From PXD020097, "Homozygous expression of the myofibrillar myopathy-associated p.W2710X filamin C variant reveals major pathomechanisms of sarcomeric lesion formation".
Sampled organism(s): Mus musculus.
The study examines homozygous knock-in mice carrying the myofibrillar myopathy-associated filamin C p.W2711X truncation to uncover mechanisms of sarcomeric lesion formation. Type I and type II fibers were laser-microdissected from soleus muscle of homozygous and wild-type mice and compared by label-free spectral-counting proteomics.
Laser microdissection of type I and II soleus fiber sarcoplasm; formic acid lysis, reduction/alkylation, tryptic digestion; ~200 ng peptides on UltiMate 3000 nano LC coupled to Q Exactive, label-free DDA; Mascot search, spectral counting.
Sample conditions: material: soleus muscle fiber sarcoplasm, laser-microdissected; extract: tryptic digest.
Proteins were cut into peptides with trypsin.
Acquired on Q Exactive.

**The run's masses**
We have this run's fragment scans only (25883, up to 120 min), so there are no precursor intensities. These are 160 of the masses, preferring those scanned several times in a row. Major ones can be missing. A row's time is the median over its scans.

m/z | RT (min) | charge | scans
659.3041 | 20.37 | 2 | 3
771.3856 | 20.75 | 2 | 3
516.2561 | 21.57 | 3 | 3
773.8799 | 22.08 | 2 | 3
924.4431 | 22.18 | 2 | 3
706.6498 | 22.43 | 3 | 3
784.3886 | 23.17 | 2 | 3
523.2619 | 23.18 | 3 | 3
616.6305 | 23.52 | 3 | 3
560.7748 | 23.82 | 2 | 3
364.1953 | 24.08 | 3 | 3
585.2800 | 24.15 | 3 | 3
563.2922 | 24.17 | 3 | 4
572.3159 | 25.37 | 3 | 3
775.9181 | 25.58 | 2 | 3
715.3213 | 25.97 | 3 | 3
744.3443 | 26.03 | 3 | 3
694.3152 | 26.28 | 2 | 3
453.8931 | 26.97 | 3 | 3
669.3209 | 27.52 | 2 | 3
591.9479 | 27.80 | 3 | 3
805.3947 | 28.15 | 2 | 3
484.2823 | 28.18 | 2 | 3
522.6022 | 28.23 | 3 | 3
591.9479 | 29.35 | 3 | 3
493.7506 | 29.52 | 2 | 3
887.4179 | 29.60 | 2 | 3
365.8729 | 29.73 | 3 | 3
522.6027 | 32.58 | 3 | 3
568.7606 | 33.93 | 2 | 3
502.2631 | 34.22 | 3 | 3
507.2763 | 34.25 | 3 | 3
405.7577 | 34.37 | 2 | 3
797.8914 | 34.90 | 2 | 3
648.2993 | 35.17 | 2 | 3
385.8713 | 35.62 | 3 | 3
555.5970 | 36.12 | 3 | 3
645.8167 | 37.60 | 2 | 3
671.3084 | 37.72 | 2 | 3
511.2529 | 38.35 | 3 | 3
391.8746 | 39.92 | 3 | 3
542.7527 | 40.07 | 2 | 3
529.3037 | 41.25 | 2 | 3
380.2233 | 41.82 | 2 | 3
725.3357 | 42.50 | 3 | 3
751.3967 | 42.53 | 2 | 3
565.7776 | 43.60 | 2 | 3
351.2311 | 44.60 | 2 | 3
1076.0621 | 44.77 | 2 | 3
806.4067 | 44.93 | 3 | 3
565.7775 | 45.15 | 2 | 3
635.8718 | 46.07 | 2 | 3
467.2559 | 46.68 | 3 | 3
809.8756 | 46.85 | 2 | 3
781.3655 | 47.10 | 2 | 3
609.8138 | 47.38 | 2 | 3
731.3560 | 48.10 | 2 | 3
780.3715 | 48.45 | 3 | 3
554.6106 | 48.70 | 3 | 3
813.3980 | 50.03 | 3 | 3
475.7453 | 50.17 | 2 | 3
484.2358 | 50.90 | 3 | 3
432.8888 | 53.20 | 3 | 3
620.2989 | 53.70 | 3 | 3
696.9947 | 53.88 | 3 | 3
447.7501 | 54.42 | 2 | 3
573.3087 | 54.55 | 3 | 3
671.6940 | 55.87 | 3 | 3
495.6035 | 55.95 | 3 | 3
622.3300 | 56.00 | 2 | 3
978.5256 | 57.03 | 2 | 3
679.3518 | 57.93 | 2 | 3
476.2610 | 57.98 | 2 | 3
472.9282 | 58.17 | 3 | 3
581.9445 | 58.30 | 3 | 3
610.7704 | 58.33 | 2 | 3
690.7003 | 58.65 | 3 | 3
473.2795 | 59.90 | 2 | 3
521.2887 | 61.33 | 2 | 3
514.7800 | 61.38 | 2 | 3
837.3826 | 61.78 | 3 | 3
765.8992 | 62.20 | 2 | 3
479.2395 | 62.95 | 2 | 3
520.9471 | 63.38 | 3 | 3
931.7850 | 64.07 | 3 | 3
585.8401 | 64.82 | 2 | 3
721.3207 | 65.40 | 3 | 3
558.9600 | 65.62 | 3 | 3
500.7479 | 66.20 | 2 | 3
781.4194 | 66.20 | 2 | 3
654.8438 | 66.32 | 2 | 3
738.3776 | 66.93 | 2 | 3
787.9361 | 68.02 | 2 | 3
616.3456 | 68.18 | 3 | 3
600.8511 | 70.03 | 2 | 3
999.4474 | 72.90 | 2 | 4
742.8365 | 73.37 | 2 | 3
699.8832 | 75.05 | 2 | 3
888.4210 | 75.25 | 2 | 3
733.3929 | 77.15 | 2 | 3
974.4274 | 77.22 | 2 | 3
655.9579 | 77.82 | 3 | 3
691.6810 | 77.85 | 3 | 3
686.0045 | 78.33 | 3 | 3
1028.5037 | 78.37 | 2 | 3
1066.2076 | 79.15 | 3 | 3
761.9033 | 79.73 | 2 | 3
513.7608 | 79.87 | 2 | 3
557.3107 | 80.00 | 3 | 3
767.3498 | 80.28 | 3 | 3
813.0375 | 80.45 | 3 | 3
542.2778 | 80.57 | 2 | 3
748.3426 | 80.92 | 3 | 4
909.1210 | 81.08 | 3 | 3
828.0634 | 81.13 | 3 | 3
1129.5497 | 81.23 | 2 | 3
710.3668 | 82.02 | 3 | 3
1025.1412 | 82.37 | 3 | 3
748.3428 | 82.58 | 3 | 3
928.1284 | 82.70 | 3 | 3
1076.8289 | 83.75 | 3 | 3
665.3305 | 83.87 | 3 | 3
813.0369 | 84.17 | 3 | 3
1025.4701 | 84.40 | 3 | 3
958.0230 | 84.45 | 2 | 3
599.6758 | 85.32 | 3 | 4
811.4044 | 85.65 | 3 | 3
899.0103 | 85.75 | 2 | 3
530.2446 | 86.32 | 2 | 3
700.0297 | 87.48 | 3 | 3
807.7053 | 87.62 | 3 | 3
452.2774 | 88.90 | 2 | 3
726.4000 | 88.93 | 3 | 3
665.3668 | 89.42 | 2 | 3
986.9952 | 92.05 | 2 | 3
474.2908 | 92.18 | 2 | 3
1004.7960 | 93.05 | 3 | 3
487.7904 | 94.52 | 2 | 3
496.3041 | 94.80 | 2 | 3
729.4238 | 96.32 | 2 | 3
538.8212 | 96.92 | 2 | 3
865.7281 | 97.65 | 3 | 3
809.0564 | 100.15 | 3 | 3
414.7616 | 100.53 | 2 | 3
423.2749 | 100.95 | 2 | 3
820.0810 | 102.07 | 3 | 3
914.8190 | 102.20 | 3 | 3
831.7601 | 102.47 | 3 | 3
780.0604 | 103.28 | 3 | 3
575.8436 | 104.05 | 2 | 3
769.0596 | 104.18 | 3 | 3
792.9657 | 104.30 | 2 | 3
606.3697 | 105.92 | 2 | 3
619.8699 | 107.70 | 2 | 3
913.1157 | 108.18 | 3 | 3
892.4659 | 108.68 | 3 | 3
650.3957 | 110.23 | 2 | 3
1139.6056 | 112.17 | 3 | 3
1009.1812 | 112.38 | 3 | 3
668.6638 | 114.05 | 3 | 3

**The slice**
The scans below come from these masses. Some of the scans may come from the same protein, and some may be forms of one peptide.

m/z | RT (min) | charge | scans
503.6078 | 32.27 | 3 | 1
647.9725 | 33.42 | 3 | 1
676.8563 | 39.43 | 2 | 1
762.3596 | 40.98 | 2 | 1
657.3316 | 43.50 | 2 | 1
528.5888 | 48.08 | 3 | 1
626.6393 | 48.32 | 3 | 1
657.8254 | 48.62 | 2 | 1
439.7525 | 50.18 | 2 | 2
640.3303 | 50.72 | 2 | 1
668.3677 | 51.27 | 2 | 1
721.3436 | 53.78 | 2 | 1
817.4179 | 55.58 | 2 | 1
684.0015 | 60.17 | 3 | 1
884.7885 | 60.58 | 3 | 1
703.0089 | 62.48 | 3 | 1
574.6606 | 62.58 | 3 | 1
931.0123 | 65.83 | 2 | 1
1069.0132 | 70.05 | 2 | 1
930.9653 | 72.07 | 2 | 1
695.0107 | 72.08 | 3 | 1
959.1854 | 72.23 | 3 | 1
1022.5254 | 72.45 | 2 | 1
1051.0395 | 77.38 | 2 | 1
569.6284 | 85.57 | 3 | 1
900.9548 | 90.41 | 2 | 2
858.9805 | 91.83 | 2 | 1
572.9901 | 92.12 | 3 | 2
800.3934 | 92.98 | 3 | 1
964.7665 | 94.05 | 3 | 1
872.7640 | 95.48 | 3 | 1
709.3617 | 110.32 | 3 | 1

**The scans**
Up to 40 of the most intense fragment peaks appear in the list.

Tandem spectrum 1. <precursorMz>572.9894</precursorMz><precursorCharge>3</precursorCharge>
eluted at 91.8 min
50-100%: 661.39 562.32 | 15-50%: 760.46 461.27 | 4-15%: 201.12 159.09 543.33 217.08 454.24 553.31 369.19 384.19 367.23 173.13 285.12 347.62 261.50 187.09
Proposed peptides: {"LAWTVVASEVVTNSLK": "90%"}
Source protein: Titin (Ttn, A2ASS6)
Fragment ions:
- imm(W), 159.09
- internal-TV-CO, 173.13
- internal-TV, 201.12
- internal-SE, 217.08
- b(4)-H2O, 454.24
- y(4), 461.27
- b(5)-H2O, 553.31
- y(5), 562.32
- y(6), 661.39
- y(7), 760.46

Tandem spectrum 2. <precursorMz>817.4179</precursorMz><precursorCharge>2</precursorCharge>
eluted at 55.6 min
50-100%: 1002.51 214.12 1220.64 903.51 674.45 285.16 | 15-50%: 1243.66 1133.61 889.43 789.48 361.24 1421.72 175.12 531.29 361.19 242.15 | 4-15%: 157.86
Proposed peptides: {"VNAESTENN[+0.9840]SLLTIK": "98%"}
Source protein: Titin (Ttn, A2ASS6)
Fragment ions:
- b(2), 214.12
- b(3), 285.16
- y(3), 361.24
- y(6), 674.45
- y(7), 789.48
- y(8), 903.51
- y(10), 1133.61
- y(11), 1220.64

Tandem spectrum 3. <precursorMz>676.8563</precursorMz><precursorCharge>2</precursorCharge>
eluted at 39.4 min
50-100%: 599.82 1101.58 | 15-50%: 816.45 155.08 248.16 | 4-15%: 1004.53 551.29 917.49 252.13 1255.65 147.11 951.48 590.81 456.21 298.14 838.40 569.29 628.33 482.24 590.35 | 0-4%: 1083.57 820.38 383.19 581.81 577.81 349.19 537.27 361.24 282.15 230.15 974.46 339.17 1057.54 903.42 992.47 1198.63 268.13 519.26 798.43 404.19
Proposed peptides: {"PGPPSTPEASAITK": "99%"}
Source protein: Titin (Ttn, A2ASS6)
Fragment ions:
- y(1), 147.11
- b(2), 155.08
- y(2)-H2O, 230.15
- y(2), 248.16
- b(3), 252.13
- internal-PPS, 282.15
- internal-PEA, 298.14
- internal-GPPS, 339.17
- b(4), 349.19
- y(3), 361.24
- internal-PPST, 383.19
- internal-PEASA, 456.21
- b(6)-H2O, 519.26
- b(6), 537.27
- y(11)^2, 551.29
- internal-PEASAI, 569.29
- y(6), 590.35
- y(12)-H2O^2, 590.81
- y(12)^2, 599.82
- y(13)^2, 628.33
- y(8)-H2O, 798.43
- y(8), 816.45
- b(10)-H2O, 903.42
- y(9), 917.49
- b(11)-H2O, 974.46
- b(11), 992.47
- y(10), 1004.53
- y(11)-H2O, 1083.57
- y(11), 1101.58
- y(12), 1198.63
- y(13), 1255.65

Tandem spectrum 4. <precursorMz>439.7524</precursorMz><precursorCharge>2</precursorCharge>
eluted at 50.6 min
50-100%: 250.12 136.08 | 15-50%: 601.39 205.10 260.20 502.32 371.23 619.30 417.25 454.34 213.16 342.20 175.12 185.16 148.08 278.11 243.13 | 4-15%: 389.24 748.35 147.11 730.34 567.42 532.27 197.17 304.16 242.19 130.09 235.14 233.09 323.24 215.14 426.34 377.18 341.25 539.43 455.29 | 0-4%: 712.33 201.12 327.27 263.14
Proposed peptides: {"[+57.0215]-GYVIELK": "75%", "something else": "25%"}
Source protein: Titin (Ttn, A2ASS6), if the peptide is right
Fragment ions:
- y(1)-NH3, 130.09
- imm(Y), 136.08
- y(1), 147.11
- internal-VI-CO, 185.16
- internal-VI, 213.16
- internal-IE-CO, 215.14
- internal-YV-CO, 235.14
- y(2)-H2O, 242.19
- internal-IE, 243.13
- a(2), 250.12
- y(2), 260.20
- internal-YV, 263.14
- b(2), 278.11
- internal-VIE, 342.20
- y(3)-H2O, 371.23
- b(3), 377.18
- y(3), 389.24
- internal-VIEL, 455.29
- y(4), 502.32
- y(5), 601.39
- b(5), 619.30

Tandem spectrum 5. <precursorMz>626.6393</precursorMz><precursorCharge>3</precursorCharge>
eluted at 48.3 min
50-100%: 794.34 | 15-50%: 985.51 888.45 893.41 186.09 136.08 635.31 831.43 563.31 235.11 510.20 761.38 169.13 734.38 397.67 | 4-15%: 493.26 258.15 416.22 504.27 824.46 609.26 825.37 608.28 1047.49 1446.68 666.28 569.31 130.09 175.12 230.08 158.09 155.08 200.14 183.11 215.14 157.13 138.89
Proposed peptides: {"[+57.0215]-AGVGEHADVPGPVMVEEK": "70%", "something else": "30%"}
Source protein: Titin (Ttn, A2ASS6), if the peptide is right
Fragment ions:
- y(1)-NH3, 130.09
- internal-PG, 155.08
- a(2), 158.09
- b(2), 186.09
- y(2)-H2O, 258.15
- b(8)^2, 397.67
- y(7)^2, 416.22
- y(9)^2, 493.26
- y(4), 504.27
- b(6), 608.28
- y(5), 635.31
- y(6), 734.38
- b(8), 794.34
- y(7), 831.43
- y(8), 888.45
- b(9), 893.41
- y(9), 985.51
- b(11), 1047.49

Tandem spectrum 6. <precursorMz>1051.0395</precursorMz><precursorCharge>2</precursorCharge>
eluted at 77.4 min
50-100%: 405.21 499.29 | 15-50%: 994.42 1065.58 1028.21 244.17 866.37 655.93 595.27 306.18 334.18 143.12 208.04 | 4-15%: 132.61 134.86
Proposed peptides: {"[+57.0215]-IYAMNSEGLGEPALVPGTPK": "40%", "something else": "60%"}
Source protein: Titin (Ttn, A2ASS6), if the peptide is right
Fragment ions:
- a(1), 143.12
- y(2), 244.17
- a(2), 306.18
- b(2), 334.18
- b(3), 405.21
- y(5), 499.29
- b(7), 866.37
- y(11), 1065.58

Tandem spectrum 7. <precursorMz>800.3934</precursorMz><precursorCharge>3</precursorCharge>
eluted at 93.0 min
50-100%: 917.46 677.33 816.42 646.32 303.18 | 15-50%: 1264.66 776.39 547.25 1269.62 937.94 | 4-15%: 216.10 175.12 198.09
Proposed peptides: {"[+57.0215]-ASFTNVVETEFTVTGLVEDQR": "75%", "something else": "25%"}
Source protein: Titin (Ttn, A2ASS6), if the peptide is right
Fragment ions:
- y(1), 175.12
- b(2)-H2O, 198.09
- b(2), 216.10
- y(2), 303.18
- y(4), 547.25
- y(5), 646.32
- b(6), 677.33
- b(7), 776.39
- y(7), 816.42
- y(8), 917.46
- y(11), 1264.66

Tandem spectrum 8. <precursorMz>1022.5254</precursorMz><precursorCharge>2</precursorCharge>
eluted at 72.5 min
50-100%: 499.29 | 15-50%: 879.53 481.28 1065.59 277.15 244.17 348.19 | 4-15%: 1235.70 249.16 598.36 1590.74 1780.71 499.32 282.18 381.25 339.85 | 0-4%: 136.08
Proposed peptides: {"IYAMNSEGLGEPALVPGTPK": "90%"}
Source protein: Titin (Ttn, A2ASS6)
Fragment ions:
- imm(Y), 136.08
- y(2), 244.17
- a(2), 249.16
- b(2), 277.15
- internal-PAL, 282.18
- b(3), 348.19
- internal-PALV, 381.25
- y(5)-H2O, 481.28
- y(5), 499.29
- y(6), 598.36
- y(9), 879.53
- y(11), 1065.59
- y(13), 1235.70

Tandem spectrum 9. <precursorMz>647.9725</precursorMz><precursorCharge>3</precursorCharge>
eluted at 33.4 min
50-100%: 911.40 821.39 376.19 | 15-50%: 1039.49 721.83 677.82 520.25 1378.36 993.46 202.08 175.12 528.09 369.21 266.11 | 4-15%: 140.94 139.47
Proposed peptides: {"NSVSLSWEKPEH[+57.0215]DGGSR": "30%", "NSVSLSWEKPE[+57.0215]HDGGSR": "5%", "something else": "65%"}
The peaks do not settle the modification site.
Source protein: Titin (Ttn, A2ASS6), if the peptide is right
Fragment ions, taking the likeliest candidate:
- y(1), 175.12
- b(2), 202.08
- y(4), 376.19
- y(9)^2, 520.25
- y(11)^2, 677.82
- y(14)^2, 821.39
- y(8), 911.40
- y(9), 1039.49

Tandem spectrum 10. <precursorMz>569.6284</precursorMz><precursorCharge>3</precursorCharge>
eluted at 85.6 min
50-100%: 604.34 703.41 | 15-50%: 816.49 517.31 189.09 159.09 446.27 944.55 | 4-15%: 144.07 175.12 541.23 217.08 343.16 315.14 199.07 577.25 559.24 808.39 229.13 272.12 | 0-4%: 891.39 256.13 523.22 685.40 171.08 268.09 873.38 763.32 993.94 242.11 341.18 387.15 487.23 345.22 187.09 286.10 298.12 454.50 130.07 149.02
Proposed peptides: {"DTSTTAWQIVSATVAR": "99%"}
Source protein: Titin (Ttn, A2ASS6)
Fragment ions:
- imm(W), 159.09
- y(1), 175.12
- a(2), 189.09
- b(2)-H2O, 199.07
- b(2), 217.08
- y(2)-NH3, 229.13
- b(3)-H2O, 286.10
- internal-WQ, 315.14
- y(3), 345.22
- b(4)-H2O, 387.15
- y(4), 446.27
- internal-TAWQ, 487.23
- y(5), 517.31
- b(6)-H2O, 559.24
- b(6), 577.25
- y(6), 604.34
- y(7)-H2O, 685.40
- y(7), 703.41
- b(7), 763.32
- y(8), 816.49
- b(8)-H2O, 873.38
- b(8), 891.39
- y(9), 944.55

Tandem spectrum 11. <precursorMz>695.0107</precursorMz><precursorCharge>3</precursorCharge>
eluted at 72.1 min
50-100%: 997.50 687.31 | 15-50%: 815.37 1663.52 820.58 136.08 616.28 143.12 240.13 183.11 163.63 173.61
Proposed peptides: {"[+57.0215]-IMAENAAGISAPSATSPFYK": "40%", "something else": "60%"}
Source protein: Titin (Ttn, A2ASS6), if the peptide is right
Fragment ions:
- imm(Y), 136.08
- a(1), 143.12
- b(5), 616.28
- b(6), 687.31
- b(8), 815.37
- y(9), 997.50

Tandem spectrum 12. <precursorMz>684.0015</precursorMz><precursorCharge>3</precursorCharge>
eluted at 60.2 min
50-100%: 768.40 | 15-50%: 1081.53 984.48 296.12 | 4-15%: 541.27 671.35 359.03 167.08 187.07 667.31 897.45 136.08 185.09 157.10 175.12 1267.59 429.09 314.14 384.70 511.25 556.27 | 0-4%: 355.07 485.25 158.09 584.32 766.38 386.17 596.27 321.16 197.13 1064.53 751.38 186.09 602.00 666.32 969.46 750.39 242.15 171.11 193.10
Proposed peptides: {"VAAENAAGVGEPSEPSVFYR": "99%"}
Source protein: Titin (Ttn, A2ASS6)
Fragment ions:
- imm(Y), 136.08
- internal-GV, 157.10
- y(1)-NH3, 158.09
- internal-PS-H2O, 167.08
- b(2), 171.11
- y(1), 175.12
- internal-PS, 185.09
- internal-NA, 186.09
- internal-GE, 187.07
- b(3), 242.15
- internal-EPS-H2O, 296.12
- internal-EPS, 314.14
- y(2)-NH3, 321.16
- y(6)^2, 384.70
- internal-AAEN, 386.17
- y(3), 485.25
- y(9)^2, 541.27
- b(6), 556.27
- y(4), 584.32
- b(8)-H2O, 666.32
- b(8)-NH3, 667.31
- y(5), 671.35
- y(6)-H2O, 750.39
- y(6)-NH3, 751.38
- b(9)-NH3, 766.38
- y(6), 768.40
- y(7), 897.45
- b(11), 969.46
- y(8), 984.48
- y(9), 1081.53
- y(11), 1267.59

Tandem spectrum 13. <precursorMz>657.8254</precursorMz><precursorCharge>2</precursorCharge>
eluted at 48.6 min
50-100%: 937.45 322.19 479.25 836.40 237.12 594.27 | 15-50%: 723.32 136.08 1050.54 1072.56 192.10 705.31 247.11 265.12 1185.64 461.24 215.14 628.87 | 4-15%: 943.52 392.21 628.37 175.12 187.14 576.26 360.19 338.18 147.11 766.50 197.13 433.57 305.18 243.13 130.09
Proposed peptides: {"YTLTLEN[+0.9840]SSGTK": "98%"}
Source protein: Titin (Ttn, A2ASS6)
Fragment ions:
- y(1)-NH3, 130.09
- imm(Y), 136.08
- y(1), 147.11
- internal-TL-CO, 187.14
- internal-TL-H2O, 197.13
- internal-TL, 215.14
- a(2), 237.12
- internal-LE, 243.13
- b(2)-H2O, 247.11
- b(2), 265.12
- y(3), 305.18
- b(3)-H2O, 360.19
- y(4), 392.21
- b(4)-H2O, 461.24
- b(4), 479.25
- y(6)-H2O, 576.26
- y(6), 594.27
- y(7)-H2O, 705.31
- y(7), 723.32
- b(7), 836.40
- y(9), 937.45
- y(10), 1050.54

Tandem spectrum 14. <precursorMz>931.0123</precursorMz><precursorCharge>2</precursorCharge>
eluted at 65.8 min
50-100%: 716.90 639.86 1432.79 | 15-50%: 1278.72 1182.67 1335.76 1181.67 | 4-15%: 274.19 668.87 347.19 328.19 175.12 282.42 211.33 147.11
Proposed peptides: {"VLDTPGPPQNLAVK[+27.9949]EVR": "40%", "something else": "60%"}
Source protein: Titin (Ttn, A2ASS6), if the peptide is right
Fragment ions:
- y(1), 175.12
- y(2), 274.19
- b(3), 328.19
- y(11)^2, 639.86
- y(13)^2, 716.90
- y(10), 1181.67
- y(11), 1278.72
- y(13), 1432.79

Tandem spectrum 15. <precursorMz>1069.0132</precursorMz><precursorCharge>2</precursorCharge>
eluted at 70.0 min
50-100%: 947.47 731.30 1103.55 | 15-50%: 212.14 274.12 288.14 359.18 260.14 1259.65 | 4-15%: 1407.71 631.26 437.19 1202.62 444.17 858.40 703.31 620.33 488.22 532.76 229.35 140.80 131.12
Proposed peptides: {"[+57.0215]-VMAENEFGVGVPTETSDAVK": "40%", "something else": "60%"}
Source protein: Titin (Ttn, A2ASS6), if the peptide is right
Fragment ions:
- a(2), 260.14
- b(2), 288.14
- b(3), 359.18
- internal-AENE, 444.17
- b(4), 488.22
- y(6), 620.33
- internal-PTETSD, 631.26
- a(6), 703.31
- b(6), 731.30
- y(9), 947.47
- y(11), 1103.55
- y(12), 1202.62
- y(13), 1259.65

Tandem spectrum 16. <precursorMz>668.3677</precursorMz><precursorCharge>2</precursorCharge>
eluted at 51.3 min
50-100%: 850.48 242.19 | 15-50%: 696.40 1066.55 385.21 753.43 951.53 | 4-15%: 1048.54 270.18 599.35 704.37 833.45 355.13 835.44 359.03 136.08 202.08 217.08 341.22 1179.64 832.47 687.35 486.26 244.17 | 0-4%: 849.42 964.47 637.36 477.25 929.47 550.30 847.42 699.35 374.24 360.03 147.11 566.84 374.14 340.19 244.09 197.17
Proposed peptides: {"[+57.0215]-VLDTPGPPQNLK": "85%", "something else": "15%"}
Source protein: Titin (Ttn, A2ASS6)
Fragment ions:
- y(1), 147.11
- internal-DT, 217.08
- a(2), 242.19
- b(2), 270.18
- y(3), 374.24
- b(3), 385.21
- internal-PGPPQ, 477.25
- b(4), 486.26
- internal-PPQNL, 550.30
- y(5), 599.35
- y(6), 696.40
- y(7), 753.43
- y(8)-NH3, 833.45
- y(8), 850.48
- y(9), 951.53
- y(10)-H2O, 1048.54
- y(10), 1066.55
- y(11), 1179.64

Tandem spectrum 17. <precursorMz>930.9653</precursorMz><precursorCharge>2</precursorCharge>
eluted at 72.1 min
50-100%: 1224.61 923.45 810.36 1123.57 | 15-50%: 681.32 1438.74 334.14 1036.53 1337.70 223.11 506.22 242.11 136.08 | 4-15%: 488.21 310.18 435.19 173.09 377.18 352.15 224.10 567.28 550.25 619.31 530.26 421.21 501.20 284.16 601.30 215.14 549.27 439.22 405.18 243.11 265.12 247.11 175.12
Proposed peptides: {"ATSYTITSLIENQEYK": "99%"}
Source protein: Titin (Ttn, A2ASS6)
Fragment ions:
- imm(Y), 136.08
- b(2), 173.09
- internal-TI, 215.14
- b(3)-H2O, 242.11
- internal-NQ, 243.11
- internal-YT-H2O, 247.11
- internal-YT, 265.12
- y(2), 310.18
- internal-TSY-H2O, 334.14
- internal-TSY, 352.15
- b(4)-H2O, 405.18
- y(3)-H2O, 421.21
- y(3), 439.22
- internal-ENQE, 501.20
- b(5)-H2O, 506.22
- y(4)-H2O, 549.27
- y(4)-NH3, 550.25
- y(4), 567.28
- b(6)-H2O, 619.31
- y(5), 681.32
- y(6), 810.36
- y(7), 923.45
- y(8), 1036.53
- y(9), 1123.57
- y(10), 1224.61
- y(11), 1337.70
- y(12), 1438.74

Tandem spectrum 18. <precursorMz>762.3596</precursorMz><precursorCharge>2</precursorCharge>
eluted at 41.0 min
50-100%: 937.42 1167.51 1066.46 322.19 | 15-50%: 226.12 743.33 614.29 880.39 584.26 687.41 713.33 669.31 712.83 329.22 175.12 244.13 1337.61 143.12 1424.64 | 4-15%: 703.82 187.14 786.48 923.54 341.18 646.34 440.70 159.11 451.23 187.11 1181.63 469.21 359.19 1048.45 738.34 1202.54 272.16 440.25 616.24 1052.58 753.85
Proposed peptides: {"VSGLTEGHEYEFR": "99%"}
Source protein: Titin (Ttn, A2ASS6)
Fragment ions:
- a(2), 159.11
- y(1), 175.12
- b(2), 187.11
- b(3)-H2O, 226.12
- b(3), 244.13
- internal-GLT, 272.16
- y(2), 322.19
- internal-SGLT, 359.19
- b(5)-H2O, 440.25
- y(6)^2, 440.70
- y(3), 451.23
- y(7)^2, 469.21
- y(9)^2, 584.26
- y(4), 614.29
- y(11)^2, 669.31
- y(12)-H2O^2, 703.82
- y(12)^2, 712.83
- y(12)^2 13C, 713.33
- y(5), 743.33
- prec-NH3^2, 753.85
- y(6), 880.39
- y(7), 937.42
- y(8)-H2O, 1048.45
- y(8), 1066.46
- y(9), 1167.51
- b(11), 1202.54
- y(11), 1337.61
- y(12), 1424.64
Looks chimeric with: TLQEEHVTVAQLR (2+, m/z 762.41): y(6) 687.41, b(6) 738.34, y(7) 786.48, y(8) 923.54, y(9) 1052.58, y(10) 1181.63

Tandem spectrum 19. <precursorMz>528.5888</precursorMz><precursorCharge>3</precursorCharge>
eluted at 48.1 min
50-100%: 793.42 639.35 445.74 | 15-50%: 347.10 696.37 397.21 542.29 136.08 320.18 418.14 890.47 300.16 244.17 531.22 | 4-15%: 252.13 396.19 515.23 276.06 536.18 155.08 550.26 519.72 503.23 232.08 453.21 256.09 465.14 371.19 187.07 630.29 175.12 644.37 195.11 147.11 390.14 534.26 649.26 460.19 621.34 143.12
Proposed peptides: {"AC[+57.0215]DALYPPGPPSNPK": "99%"}
Source protein: Titin (Ttn, A2ASS6)
Fragment ions:
- imm(Y), 136.08
- y(1), 147.11
- internal-PG, 155.08
- internal-DA, 187.07
- internal-PP, 195.11
- b(2), 232.08
- y(2), 244.17
- internal-PPG, 252.13
- internal-C[+57.0215]D, 276.06
- internal-DAL, 300.16
- y(6)^2, 320.18
- b(3), 347.10
- a(4), 390.14
- internal-PPSN, 396.19
- y(8)^2, 397.21
- b(4), 418.14
- y(9)^2, 445.74
- internal-C[+57.0215]DAL, 460.19
- a(5), 503.23
- b(5), 531.22
- y(5), 542.29
- internal-PGPPSN, 550.26
- y(6)-H2O, 621.34
- y(6), 639.35
- y(7), 696.37
- y(8), 793.42
- y(9), 890.47

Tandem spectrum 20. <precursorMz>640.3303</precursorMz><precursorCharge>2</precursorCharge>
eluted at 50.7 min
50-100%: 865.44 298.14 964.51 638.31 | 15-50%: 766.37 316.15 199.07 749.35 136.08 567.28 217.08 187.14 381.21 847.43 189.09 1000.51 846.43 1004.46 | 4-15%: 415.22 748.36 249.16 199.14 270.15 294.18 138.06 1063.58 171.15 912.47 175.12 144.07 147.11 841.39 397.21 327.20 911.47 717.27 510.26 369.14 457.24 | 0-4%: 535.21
Proposed peptides: {"DTVVVQAGESFK": "99%"}
Source protein: Titin (Ttn, A2ASS6)
Fragment ions:
- y(1), 147.11
- internal-VV-CO, 171.15
- a(2), 189.09
- b(2)-H2O, 199.07
- internal-VV, 199.14
- b(2), 217.08
- y(2), 294.18
- b(3)-H2O, 298.14
- b(3), 316.15
- internal-VVQ, 327.20
- y(3), 381.21
- b(4)-H2O, 397.21
- b(4), 415.22
- y(4), 510.26
- y(5), 567.28
- y(6), 638.31
- y(7)-H2O, 748.36
- y(7)-NH3, 749.35
- y(7), 766.37
- y(8)-H2O, 847.43
- y(8), 865.44
- y(9), 964.51
- y(10), 1063.58

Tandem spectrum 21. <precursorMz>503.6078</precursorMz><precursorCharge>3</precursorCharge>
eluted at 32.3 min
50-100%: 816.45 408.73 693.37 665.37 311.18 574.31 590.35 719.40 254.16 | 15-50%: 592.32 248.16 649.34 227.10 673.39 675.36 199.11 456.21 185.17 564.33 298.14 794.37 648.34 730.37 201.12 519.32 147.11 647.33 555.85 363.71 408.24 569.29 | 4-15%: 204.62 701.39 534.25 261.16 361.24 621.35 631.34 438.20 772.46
Relative to scan 3, this peptide measures about 156.10 Da heavier. The peaks in common include that scan's y(1), y(2), y(3), y(6) and y(8). Shifted by that mass: that scan's b(2) to 311.18 (b(3) here), b(3) to 408.24 (b(4) here), b(6) to 693.37 (b(7) here).
Proposed peptides: {"RPGPPSTPEASAITK": "99%"}
Source protein: Titin (Ttn, A2ASS6)
Fragment ions:
- y(1), 147.11
- internal-TP, 199.11
- b(4)^2, 204.62
- internal-PE, 227.10
- y(2), 248.16
- b(2), 254.16
- internal-PEA, 298.14
- b(3), 311.18
- y(3), 361.24
- b(4), 408.24
- y(8)^2, 408.73
- internal-PEASA, 456.21
- y(5), 519.32
- a(6), 564.33
- internal-PEASAI, 569.29
- b(6)-H2O, 574.31
- y(6), 590.35
- b(6), 592.32
- b(13)^2, 631.34
- a(7), 665.37
- b(7)-H2O, 675.36
- b(7), 693.37
- y(7)-H2O, 701.39
- y(7), 719.40
- y(8), 816.45

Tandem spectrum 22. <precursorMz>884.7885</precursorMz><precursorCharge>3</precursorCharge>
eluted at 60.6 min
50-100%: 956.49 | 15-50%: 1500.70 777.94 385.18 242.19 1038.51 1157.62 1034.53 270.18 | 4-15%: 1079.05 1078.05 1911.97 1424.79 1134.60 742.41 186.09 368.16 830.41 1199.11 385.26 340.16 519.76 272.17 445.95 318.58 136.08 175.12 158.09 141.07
Proposed peptides: {"NAAGAISK[+27.9949]PSDSTGPITAKDEVELPR": "40%", "something else": "60%"}
Source protein: Titin (Ttn, A2ASS6), if the peptide is right
Fragment ions:
- a(2), 158.09
- y(1), 175.12
- b(2), 186.09
- y(2), 272.17
- b(5)-NH3, 368.16
- b(5), 385.18
- y(3), 385.26
- y(6), 742.41
- y(18)^2, 956.49
- y(19)^2, 1034.53
- y(20)^2, 1078.05
- y(21)^2, 1134.60
- y(10), 1157.62
- y(13), 1424.79
- y(18), 1911.97

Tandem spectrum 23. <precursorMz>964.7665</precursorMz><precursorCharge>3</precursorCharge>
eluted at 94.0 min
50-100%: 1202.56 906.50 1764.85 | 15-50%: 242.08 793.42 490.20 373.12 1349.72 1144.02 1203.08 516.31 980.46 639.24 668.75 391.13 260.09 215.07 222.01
Proposed peptides: {"[+57.0215]-DSMVVC[+57.0215]WGHPDSDGGSEIINYIVER": "40%", "something else": "60%"}
Source protein: Titin (Ttn, A2ASS6), if the peptide is right
Fragment ions:
- b(2)-H2O, 242.08
- b(2), 260.09
- b(3)-H2O, 373.12
- b(3), 391.13
- b(4), 490.20
- y(4), 516.31
- y(6), 793.42
- y(7), 906.50
- y(20)-NH3^2, 1144.02
- y(12), 1349.72

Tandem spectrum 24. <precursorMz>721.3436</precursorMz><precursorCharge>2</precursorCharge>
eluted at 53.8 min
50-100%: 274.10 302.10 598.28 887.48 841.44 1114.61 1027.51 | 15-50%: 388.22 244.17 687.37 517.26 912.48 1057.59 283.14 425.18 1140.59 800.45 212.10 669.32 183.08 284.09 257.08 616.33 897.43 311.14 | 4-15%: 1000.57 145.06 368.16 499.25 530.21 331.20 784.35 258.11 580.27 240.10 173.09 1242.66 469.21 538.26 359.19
Proposed peptides: {"[+57.0215]-DEIDAPNASLDPK": "30%", "DE[+57.0215]IDAPNASLDPK": "25%", "D[+57.0215]EIDAPNASLDPK": "20%", "something else": "25%"}
The peaks do not settle the modification site.
Source protein: Titin (Ttn, A2ASS6), if the peptide is right
Fragment ions, taking the likeliest candidate:
- a(1), 145.06
- y(2), 244.17
- a(2), 274.10
- internal-APN, 283.14
- b(2)-H2O, 284.09
- b(2), 302.10
- y(3), 359.19
- b(4), 530.21
- internal-PNASLD, 598.28
- y(8), 841.44
- y(9), 912.48
- y(10), 1027.51
- y(11), 1140.59

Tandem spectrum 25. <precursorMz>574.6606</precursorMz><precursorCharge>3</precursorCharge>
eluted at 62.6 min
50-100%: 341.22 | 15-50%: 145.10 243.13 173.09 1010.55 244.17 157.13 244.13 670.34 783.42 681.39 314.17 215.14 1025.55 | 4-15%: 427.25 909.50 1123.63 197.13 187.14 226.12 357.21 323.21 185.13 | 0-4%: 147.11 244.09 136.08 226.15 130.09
Proposed peptides: {"TAAIEIITLDKPDPPK": "99%"}
Source protein: Titin (Ttn, A2ASS6)
Fragment ions:
- y(1)-NH3, 130.09
- a(2), 145.10
- y(1), 147.11
- internal-AI-CO, 157.13
- b(2), 173.09
- internal-AI, 185.13
- internal-IT-CO, 187.14
- internal-IT-H2O, 197.13
- internal-IT, 215.14
- b(3)-H2O, 226.12
- y(2)-H2O, 226.15
- internal-IE, 243.13
- b(3), 244.13
- y(2), 244.17
- internal-AIE, 314.17
- y(3)-H2O, 323.21
- y(3), 341.22
- b(4), 357.21
- internal-AIEI, 427.25
- y(6), 681.39
- y(8), 909.50
- y(9), 1010.55
- y(10), 1123.63

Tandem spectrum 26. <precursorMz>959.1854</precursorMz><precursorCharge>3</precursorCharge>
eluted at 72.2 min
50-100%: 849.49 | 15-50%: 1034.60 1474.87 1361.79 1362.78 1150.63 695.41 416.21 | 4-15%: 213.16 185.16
Proposed peptides: {"LTNSAGEATETLNVIVLDK[+57.0215]PGPPTGPVK": "35%", "something else": "65%"}
Source protein: Titin (Ttn, A2ASS6), if the peptide is right
Fragment ions:
- internal-VI-CO, 185.16
- internal-VI, 213.16
- b(4), 416.21
- y(7), 695.41
- y(9), 849.49
- y(10), 1034.60
- y(13), 1361.79
- y(14), 1474.87

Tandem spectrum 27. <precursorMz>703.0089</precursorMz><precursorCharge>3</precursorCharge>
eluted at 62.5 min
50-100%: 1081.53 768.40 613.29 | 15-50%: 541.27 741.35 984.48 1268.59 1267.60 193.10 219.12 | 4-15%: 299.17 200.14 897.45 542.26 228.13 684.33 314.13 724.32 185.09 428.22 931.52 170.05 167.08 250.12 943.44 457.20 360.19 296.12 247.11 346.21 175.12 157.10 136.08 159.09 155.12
Against scan 12, this peptide measures about 57.02 Da heavier. Shared peaks include scan 12's y(1), y(6), y(8), y(9), y(9)^2 and y(11). Shifted by that mass: that scan's b(2) to 228.13, b(3) to 299.17, b(6) to 613.29.
Proposed peptides: {"[+57.0215]-VAAENAAGVGEPSEPSVFYR": "90%"}
Source protein: Titin (Ttn, A2ASS6)
Fragment ions:
- imm(Y), 136.08
- b(1), 157.10
- internal-PS-H2O, 167.08
- y(1), 175.12
- internal-PS, 185.09
- a(2), 200.14
- b(2), 228.13
- internal-EPS-H2O, 296.12
- b(3), 299.17
- internal-EPS, 314.13
- b(4), 428.22
- y(9)^2, 541.27
- b(5), 542.26
- b(6), 613.29
- b(7), 684.33
- b(8)-NH3, 724.32
- b(8), 741.35
- y(6), 768.40
- b(10), 897.45
- y(8), 984.48
- y(9), 1081.53
- y(11), 1267.60
- y(11) 13C, 1268.59

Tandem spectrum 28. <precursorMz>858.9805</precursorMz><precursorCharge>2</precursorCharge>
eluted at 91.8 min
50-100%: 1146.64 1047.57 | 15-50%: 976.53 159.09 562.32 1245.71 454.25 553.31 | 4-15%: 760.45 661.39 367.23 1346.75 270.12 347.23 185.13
Same neutral mass as scan 1, at another charge and at about the same time. Shared peaks include that scan's y(5), y(6) and y(7).
Proposed peptides: {"LAWTVVASEVVTNSLK": "99%"}
Source protein: Titin (Ttn, A2ASS6)
Fragment ions:
- imm(W), 159.09
- b(2), 185.13
- y(3), 347.23
- b(4)-H2O, 454.25
- b(5)-H2O, 553.31
- y(5), 562.32
- y(6), 661.39
- y(7), 760.45
- y(9), 976.53
- y(10), 1047.57
- y(11), 1146.64
- y(12), 1245.71
- y(13), 1346.75

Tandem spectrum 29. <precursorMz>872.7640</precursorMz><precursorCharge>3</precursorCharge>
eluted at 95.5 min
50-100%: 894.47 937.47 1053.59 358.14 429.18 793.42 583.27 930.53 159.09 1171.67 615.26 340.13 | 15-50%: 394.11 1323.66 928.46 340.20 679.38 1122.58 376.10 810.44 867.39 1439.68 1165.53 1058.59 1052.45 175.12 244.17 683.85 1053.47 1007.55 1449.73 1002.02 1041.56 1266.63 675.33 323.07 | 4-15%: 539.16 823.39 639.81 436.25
Proposed peptides: {"C[+39.9949]TLAWKPPLQDGGSDITNYIVER": "70%", "something else": "30%"}
Source protein: Titin (Ttn, A2ASS6), if the peptide is right
Fragment ions:
- imm(W), 159.09
- y(1), 175.12
- b(3)-H2O, 340.13
- b(3), 358.14
- b(4), 429.18
- internal-PPLQ, 436.25
- b(5), 615.26
- y(5), 679.38
- y(6), 793.42
- b(7)-NH3, 823.39
- y(7), 894.47
- y(17)-H2O^2, 928.46
- y(8), 1007.55
- y(9), 1122.58
- y(11), 1266.63
- y(12), 1323.66

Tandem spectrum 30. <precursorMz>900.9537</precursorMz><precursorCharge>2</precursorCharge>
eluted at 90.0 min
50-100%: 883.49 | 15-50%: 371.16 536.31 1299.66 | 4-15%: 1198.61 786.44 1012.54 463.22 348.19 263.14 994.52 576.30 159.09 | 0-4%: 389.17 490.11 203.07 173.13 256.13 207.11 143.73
Proposed peptides: {"DSVSITWEPPLLDGGSK": "99%"}
Source protein: Titin (Ttn, A2ASS6)
Fragment ions:
- imm(W), 159.09
- b(2), 203.07
- y(4), 348.19
- b(4)-H2O, 371.16
- b(4), 389.17
- y(5), 463.22
- internal-PPLLD, 536.31
- y(6), 576.30
- y(8), 786.44
- y(9), 883.49
- y(10)-H2O, 994.52
- y(10), 1012.54
- y(11), 1198.61
- y(12), 1299.66

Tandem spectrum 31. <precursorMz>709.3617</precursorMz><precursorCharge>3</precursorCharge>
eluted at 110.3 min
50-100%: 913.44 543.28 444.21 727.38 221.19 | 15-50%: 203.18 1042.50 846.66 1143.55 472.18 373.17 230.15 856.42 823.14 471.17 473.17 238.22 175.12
Proposed peptides: {"[+57.0215]-SLDAVITNLTQGEEYLFR": "40%", "something else": "60%"}
Source protein: Titin (Ttn, A2ASS6), if the peptide is right
Fragment ions:
- y(1), 175.12
- a(2), 230.15
- b(3), 373.17
- b(4), 444.21
- b(5), 543.28
- y(5), 727.38
- y(6), 856.42
- y(7), 913.44

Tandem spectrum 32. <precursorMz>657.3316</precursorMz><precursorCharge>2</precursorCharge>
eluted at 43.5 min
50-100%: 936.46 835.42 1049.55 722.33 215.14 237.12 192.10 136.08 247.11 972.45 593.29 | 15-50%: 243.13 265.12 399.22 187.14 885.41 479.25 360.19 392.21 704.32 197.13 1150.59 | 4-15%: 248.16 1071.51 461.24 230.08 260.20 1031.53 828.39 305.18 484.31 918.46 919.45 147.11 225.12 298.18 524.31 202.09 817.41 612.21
Relative to scan 13, the neutral mass is about 0.99 Da lighter. The peaks in common include that scan's b(2), b(4), y(1), y(3) and y(4). Moved by the same mass: scan 13's b(7) to 835.42, y(6) to 593.29, y(7) to 722.33, y(9) to 936.46, y(10) to 1049.55.
Proposed peptides: {"YTLTLENSSGTK": "99%"}
Source protein: Titin (Ttn, A2ASS6)
Fragment ions:
- imm(Y), 136.08
- y(1), 147.11
- internal-TL-CO, 187.14
- internal-TL-H2O, 197.13
- internal-TL, 215.14
- internal-LE-H2O, 225.12
- a(2), 237.12
- internal-LE, 243.13
- b(2)-H2O, 247.11
- y(2), 248.16
- b(2), 265.12
- y(3), 305.18
- b(3)-H2O, 360.19
- y(4), 392.21
- b(4)-H2O, 461.24
- b(4), 479.25
- y(6), 593.29
- y(7)-H2O, 704.32
- y(7), 722.33
- b(7)-H2O, 817.41
- b(7), 835.42
- y(9)-H2O, 918.46
- y(9), 936.46
- y(10)-H2O, 1031.53
- y(10), 1049.55
- y(11), 1150.59

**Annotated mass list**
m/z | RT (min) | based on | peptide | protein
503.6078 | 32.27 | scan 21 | RPGPPSTPEASAITK | Ttn
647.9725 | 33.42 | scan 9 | NSVSLSWEKPEH[+57.0215]DGGSR (only a guess) | Ttn, if the peptide is right
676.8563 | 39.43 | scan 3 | PGPPSTPEASAITK | Ttn
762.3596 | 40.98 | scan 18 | VSGLTEGHEYEFR | Ttn
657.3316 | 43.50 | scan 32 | YTLTLENSSGTK | Ttn
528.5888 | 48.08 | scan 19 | AC[+57.0215]DALYPPGPPSNPK | Ttn
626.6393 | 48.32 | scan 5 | [+57.0215]-AGVGEHADVPGPVMVEEK (uncertain) | Ttn, if the peptide is right
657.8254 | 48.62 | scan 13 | YTLTLEN[+0.9840]SSGTK | Ttn
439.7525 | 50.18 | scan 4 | [+57.0215]-GYVIELK (uncertain) | Ttn, if the peptide is right
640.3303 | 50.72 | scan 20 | DTVVVQAGESFK | Ttn
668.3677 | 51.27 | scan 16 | [+57.0215]-VLDTPGPPQNLK | Ttn
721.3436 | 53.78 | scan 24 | [+57.0215]-DEIDAPNASLDPK (only a guess) | Ttn, if the peptide is right
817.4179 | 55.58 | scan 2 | VNAESTENN[+0.9840]SLLTIK | Ttn
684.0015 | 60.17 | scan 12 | VAAENAAGVGEPSEPSVFYR | Ttn
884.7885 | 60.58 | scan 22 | NAAGAISK[+27.9949]PSDSTGPITAKDEVELPR (only a guess) | Ttn, if the peptide is right
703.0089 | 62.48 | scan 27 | [+57.0215]-VAAENAAGVGEPSEPSVFYR | Ttn
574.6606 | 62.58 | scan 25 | TAAIEIITLDKPDPPK | Ttn
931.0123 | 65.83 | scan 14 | VLDTPGPPQNLAVK[+27.9949]EVR (only a guess) | Ttn, if the peptide is right
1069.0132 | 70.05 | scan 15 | [+57.0215]-VMAENEFGVGVPTETSDAVK (only a guess) | Ttn, if the peptide is right
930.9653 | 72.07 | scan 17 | ATSYTITSLIENQEYK | Ttn
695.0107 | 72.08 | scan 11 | [+57.0215]-IMAENAAGISAPSATSPFYK (only a guess) | Ttn, if the peptide is right
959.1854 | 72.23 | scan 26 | LTNSAGEATETLNVIVLDK[+57.0215]PGPPTGPVK (only a guess) | Ttn, if the peptide is right
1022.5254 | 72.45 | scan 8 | IYAMNSEGLGEPALVPGTPK | Ttn
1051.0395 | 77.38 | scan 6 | [+57.0215]-IYAMNSEGLGEPALVPGTPK (only a guess) | Ttn, if the peptide is right
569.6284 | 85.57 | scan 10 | DTSTTAWQIVSATVAR | Ttn
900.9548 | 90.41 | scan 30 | DSVSITWEPPLLDGGSK | Ttn
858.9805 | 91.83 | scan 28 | LAWTVVASEVVTNSLK | Ttn
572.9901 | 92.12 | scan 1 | LAWTVVASEVVTNSLK | Ttn
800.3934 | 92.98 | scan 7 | [+57.0215]-ASFTNVVETEFTVTGLVEDQR (uncertain) | Ttn, if the peptide is right
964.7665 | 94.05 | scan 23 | [+57.0215]-DSMVVC[+57.0215]WGHPDSDGGSEIINYIVER (only a guess) | Ttn, if the peptide is right
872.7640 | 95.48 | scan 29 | C[+39.9949]TLAWKPPLQDGGSDITNYIVER (uncertain) | Ttn, if the peptide is right
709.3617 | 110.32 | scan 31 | [+57.0215]-SLDAVITNLTQGEEYLFR (only a guess) | Ttn, if the peptide is right

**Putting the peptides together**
- Scans 1, 2, 3, 8, 10, 12, 13, 16, 17, 18, 19, 20, 21, 25, 27, 28, 30 and 32: 15 peptides of Titin (Ttn, A2ASS6). These scans cover residues 23505-23517, 23602-23617, 23620-23639, 23737-23748, 23983-23997, 24071-24086, 24340-24351, 24800-24811, 24837-24853, 25101-25116, 25553-25568, 26690-26704 and 26765-26799 of its 35213 residues. Scans 4, 5, 6, 7, 9, 11, 14, 15, 22, 23, 24, 26, 29 and 31 may belong here too.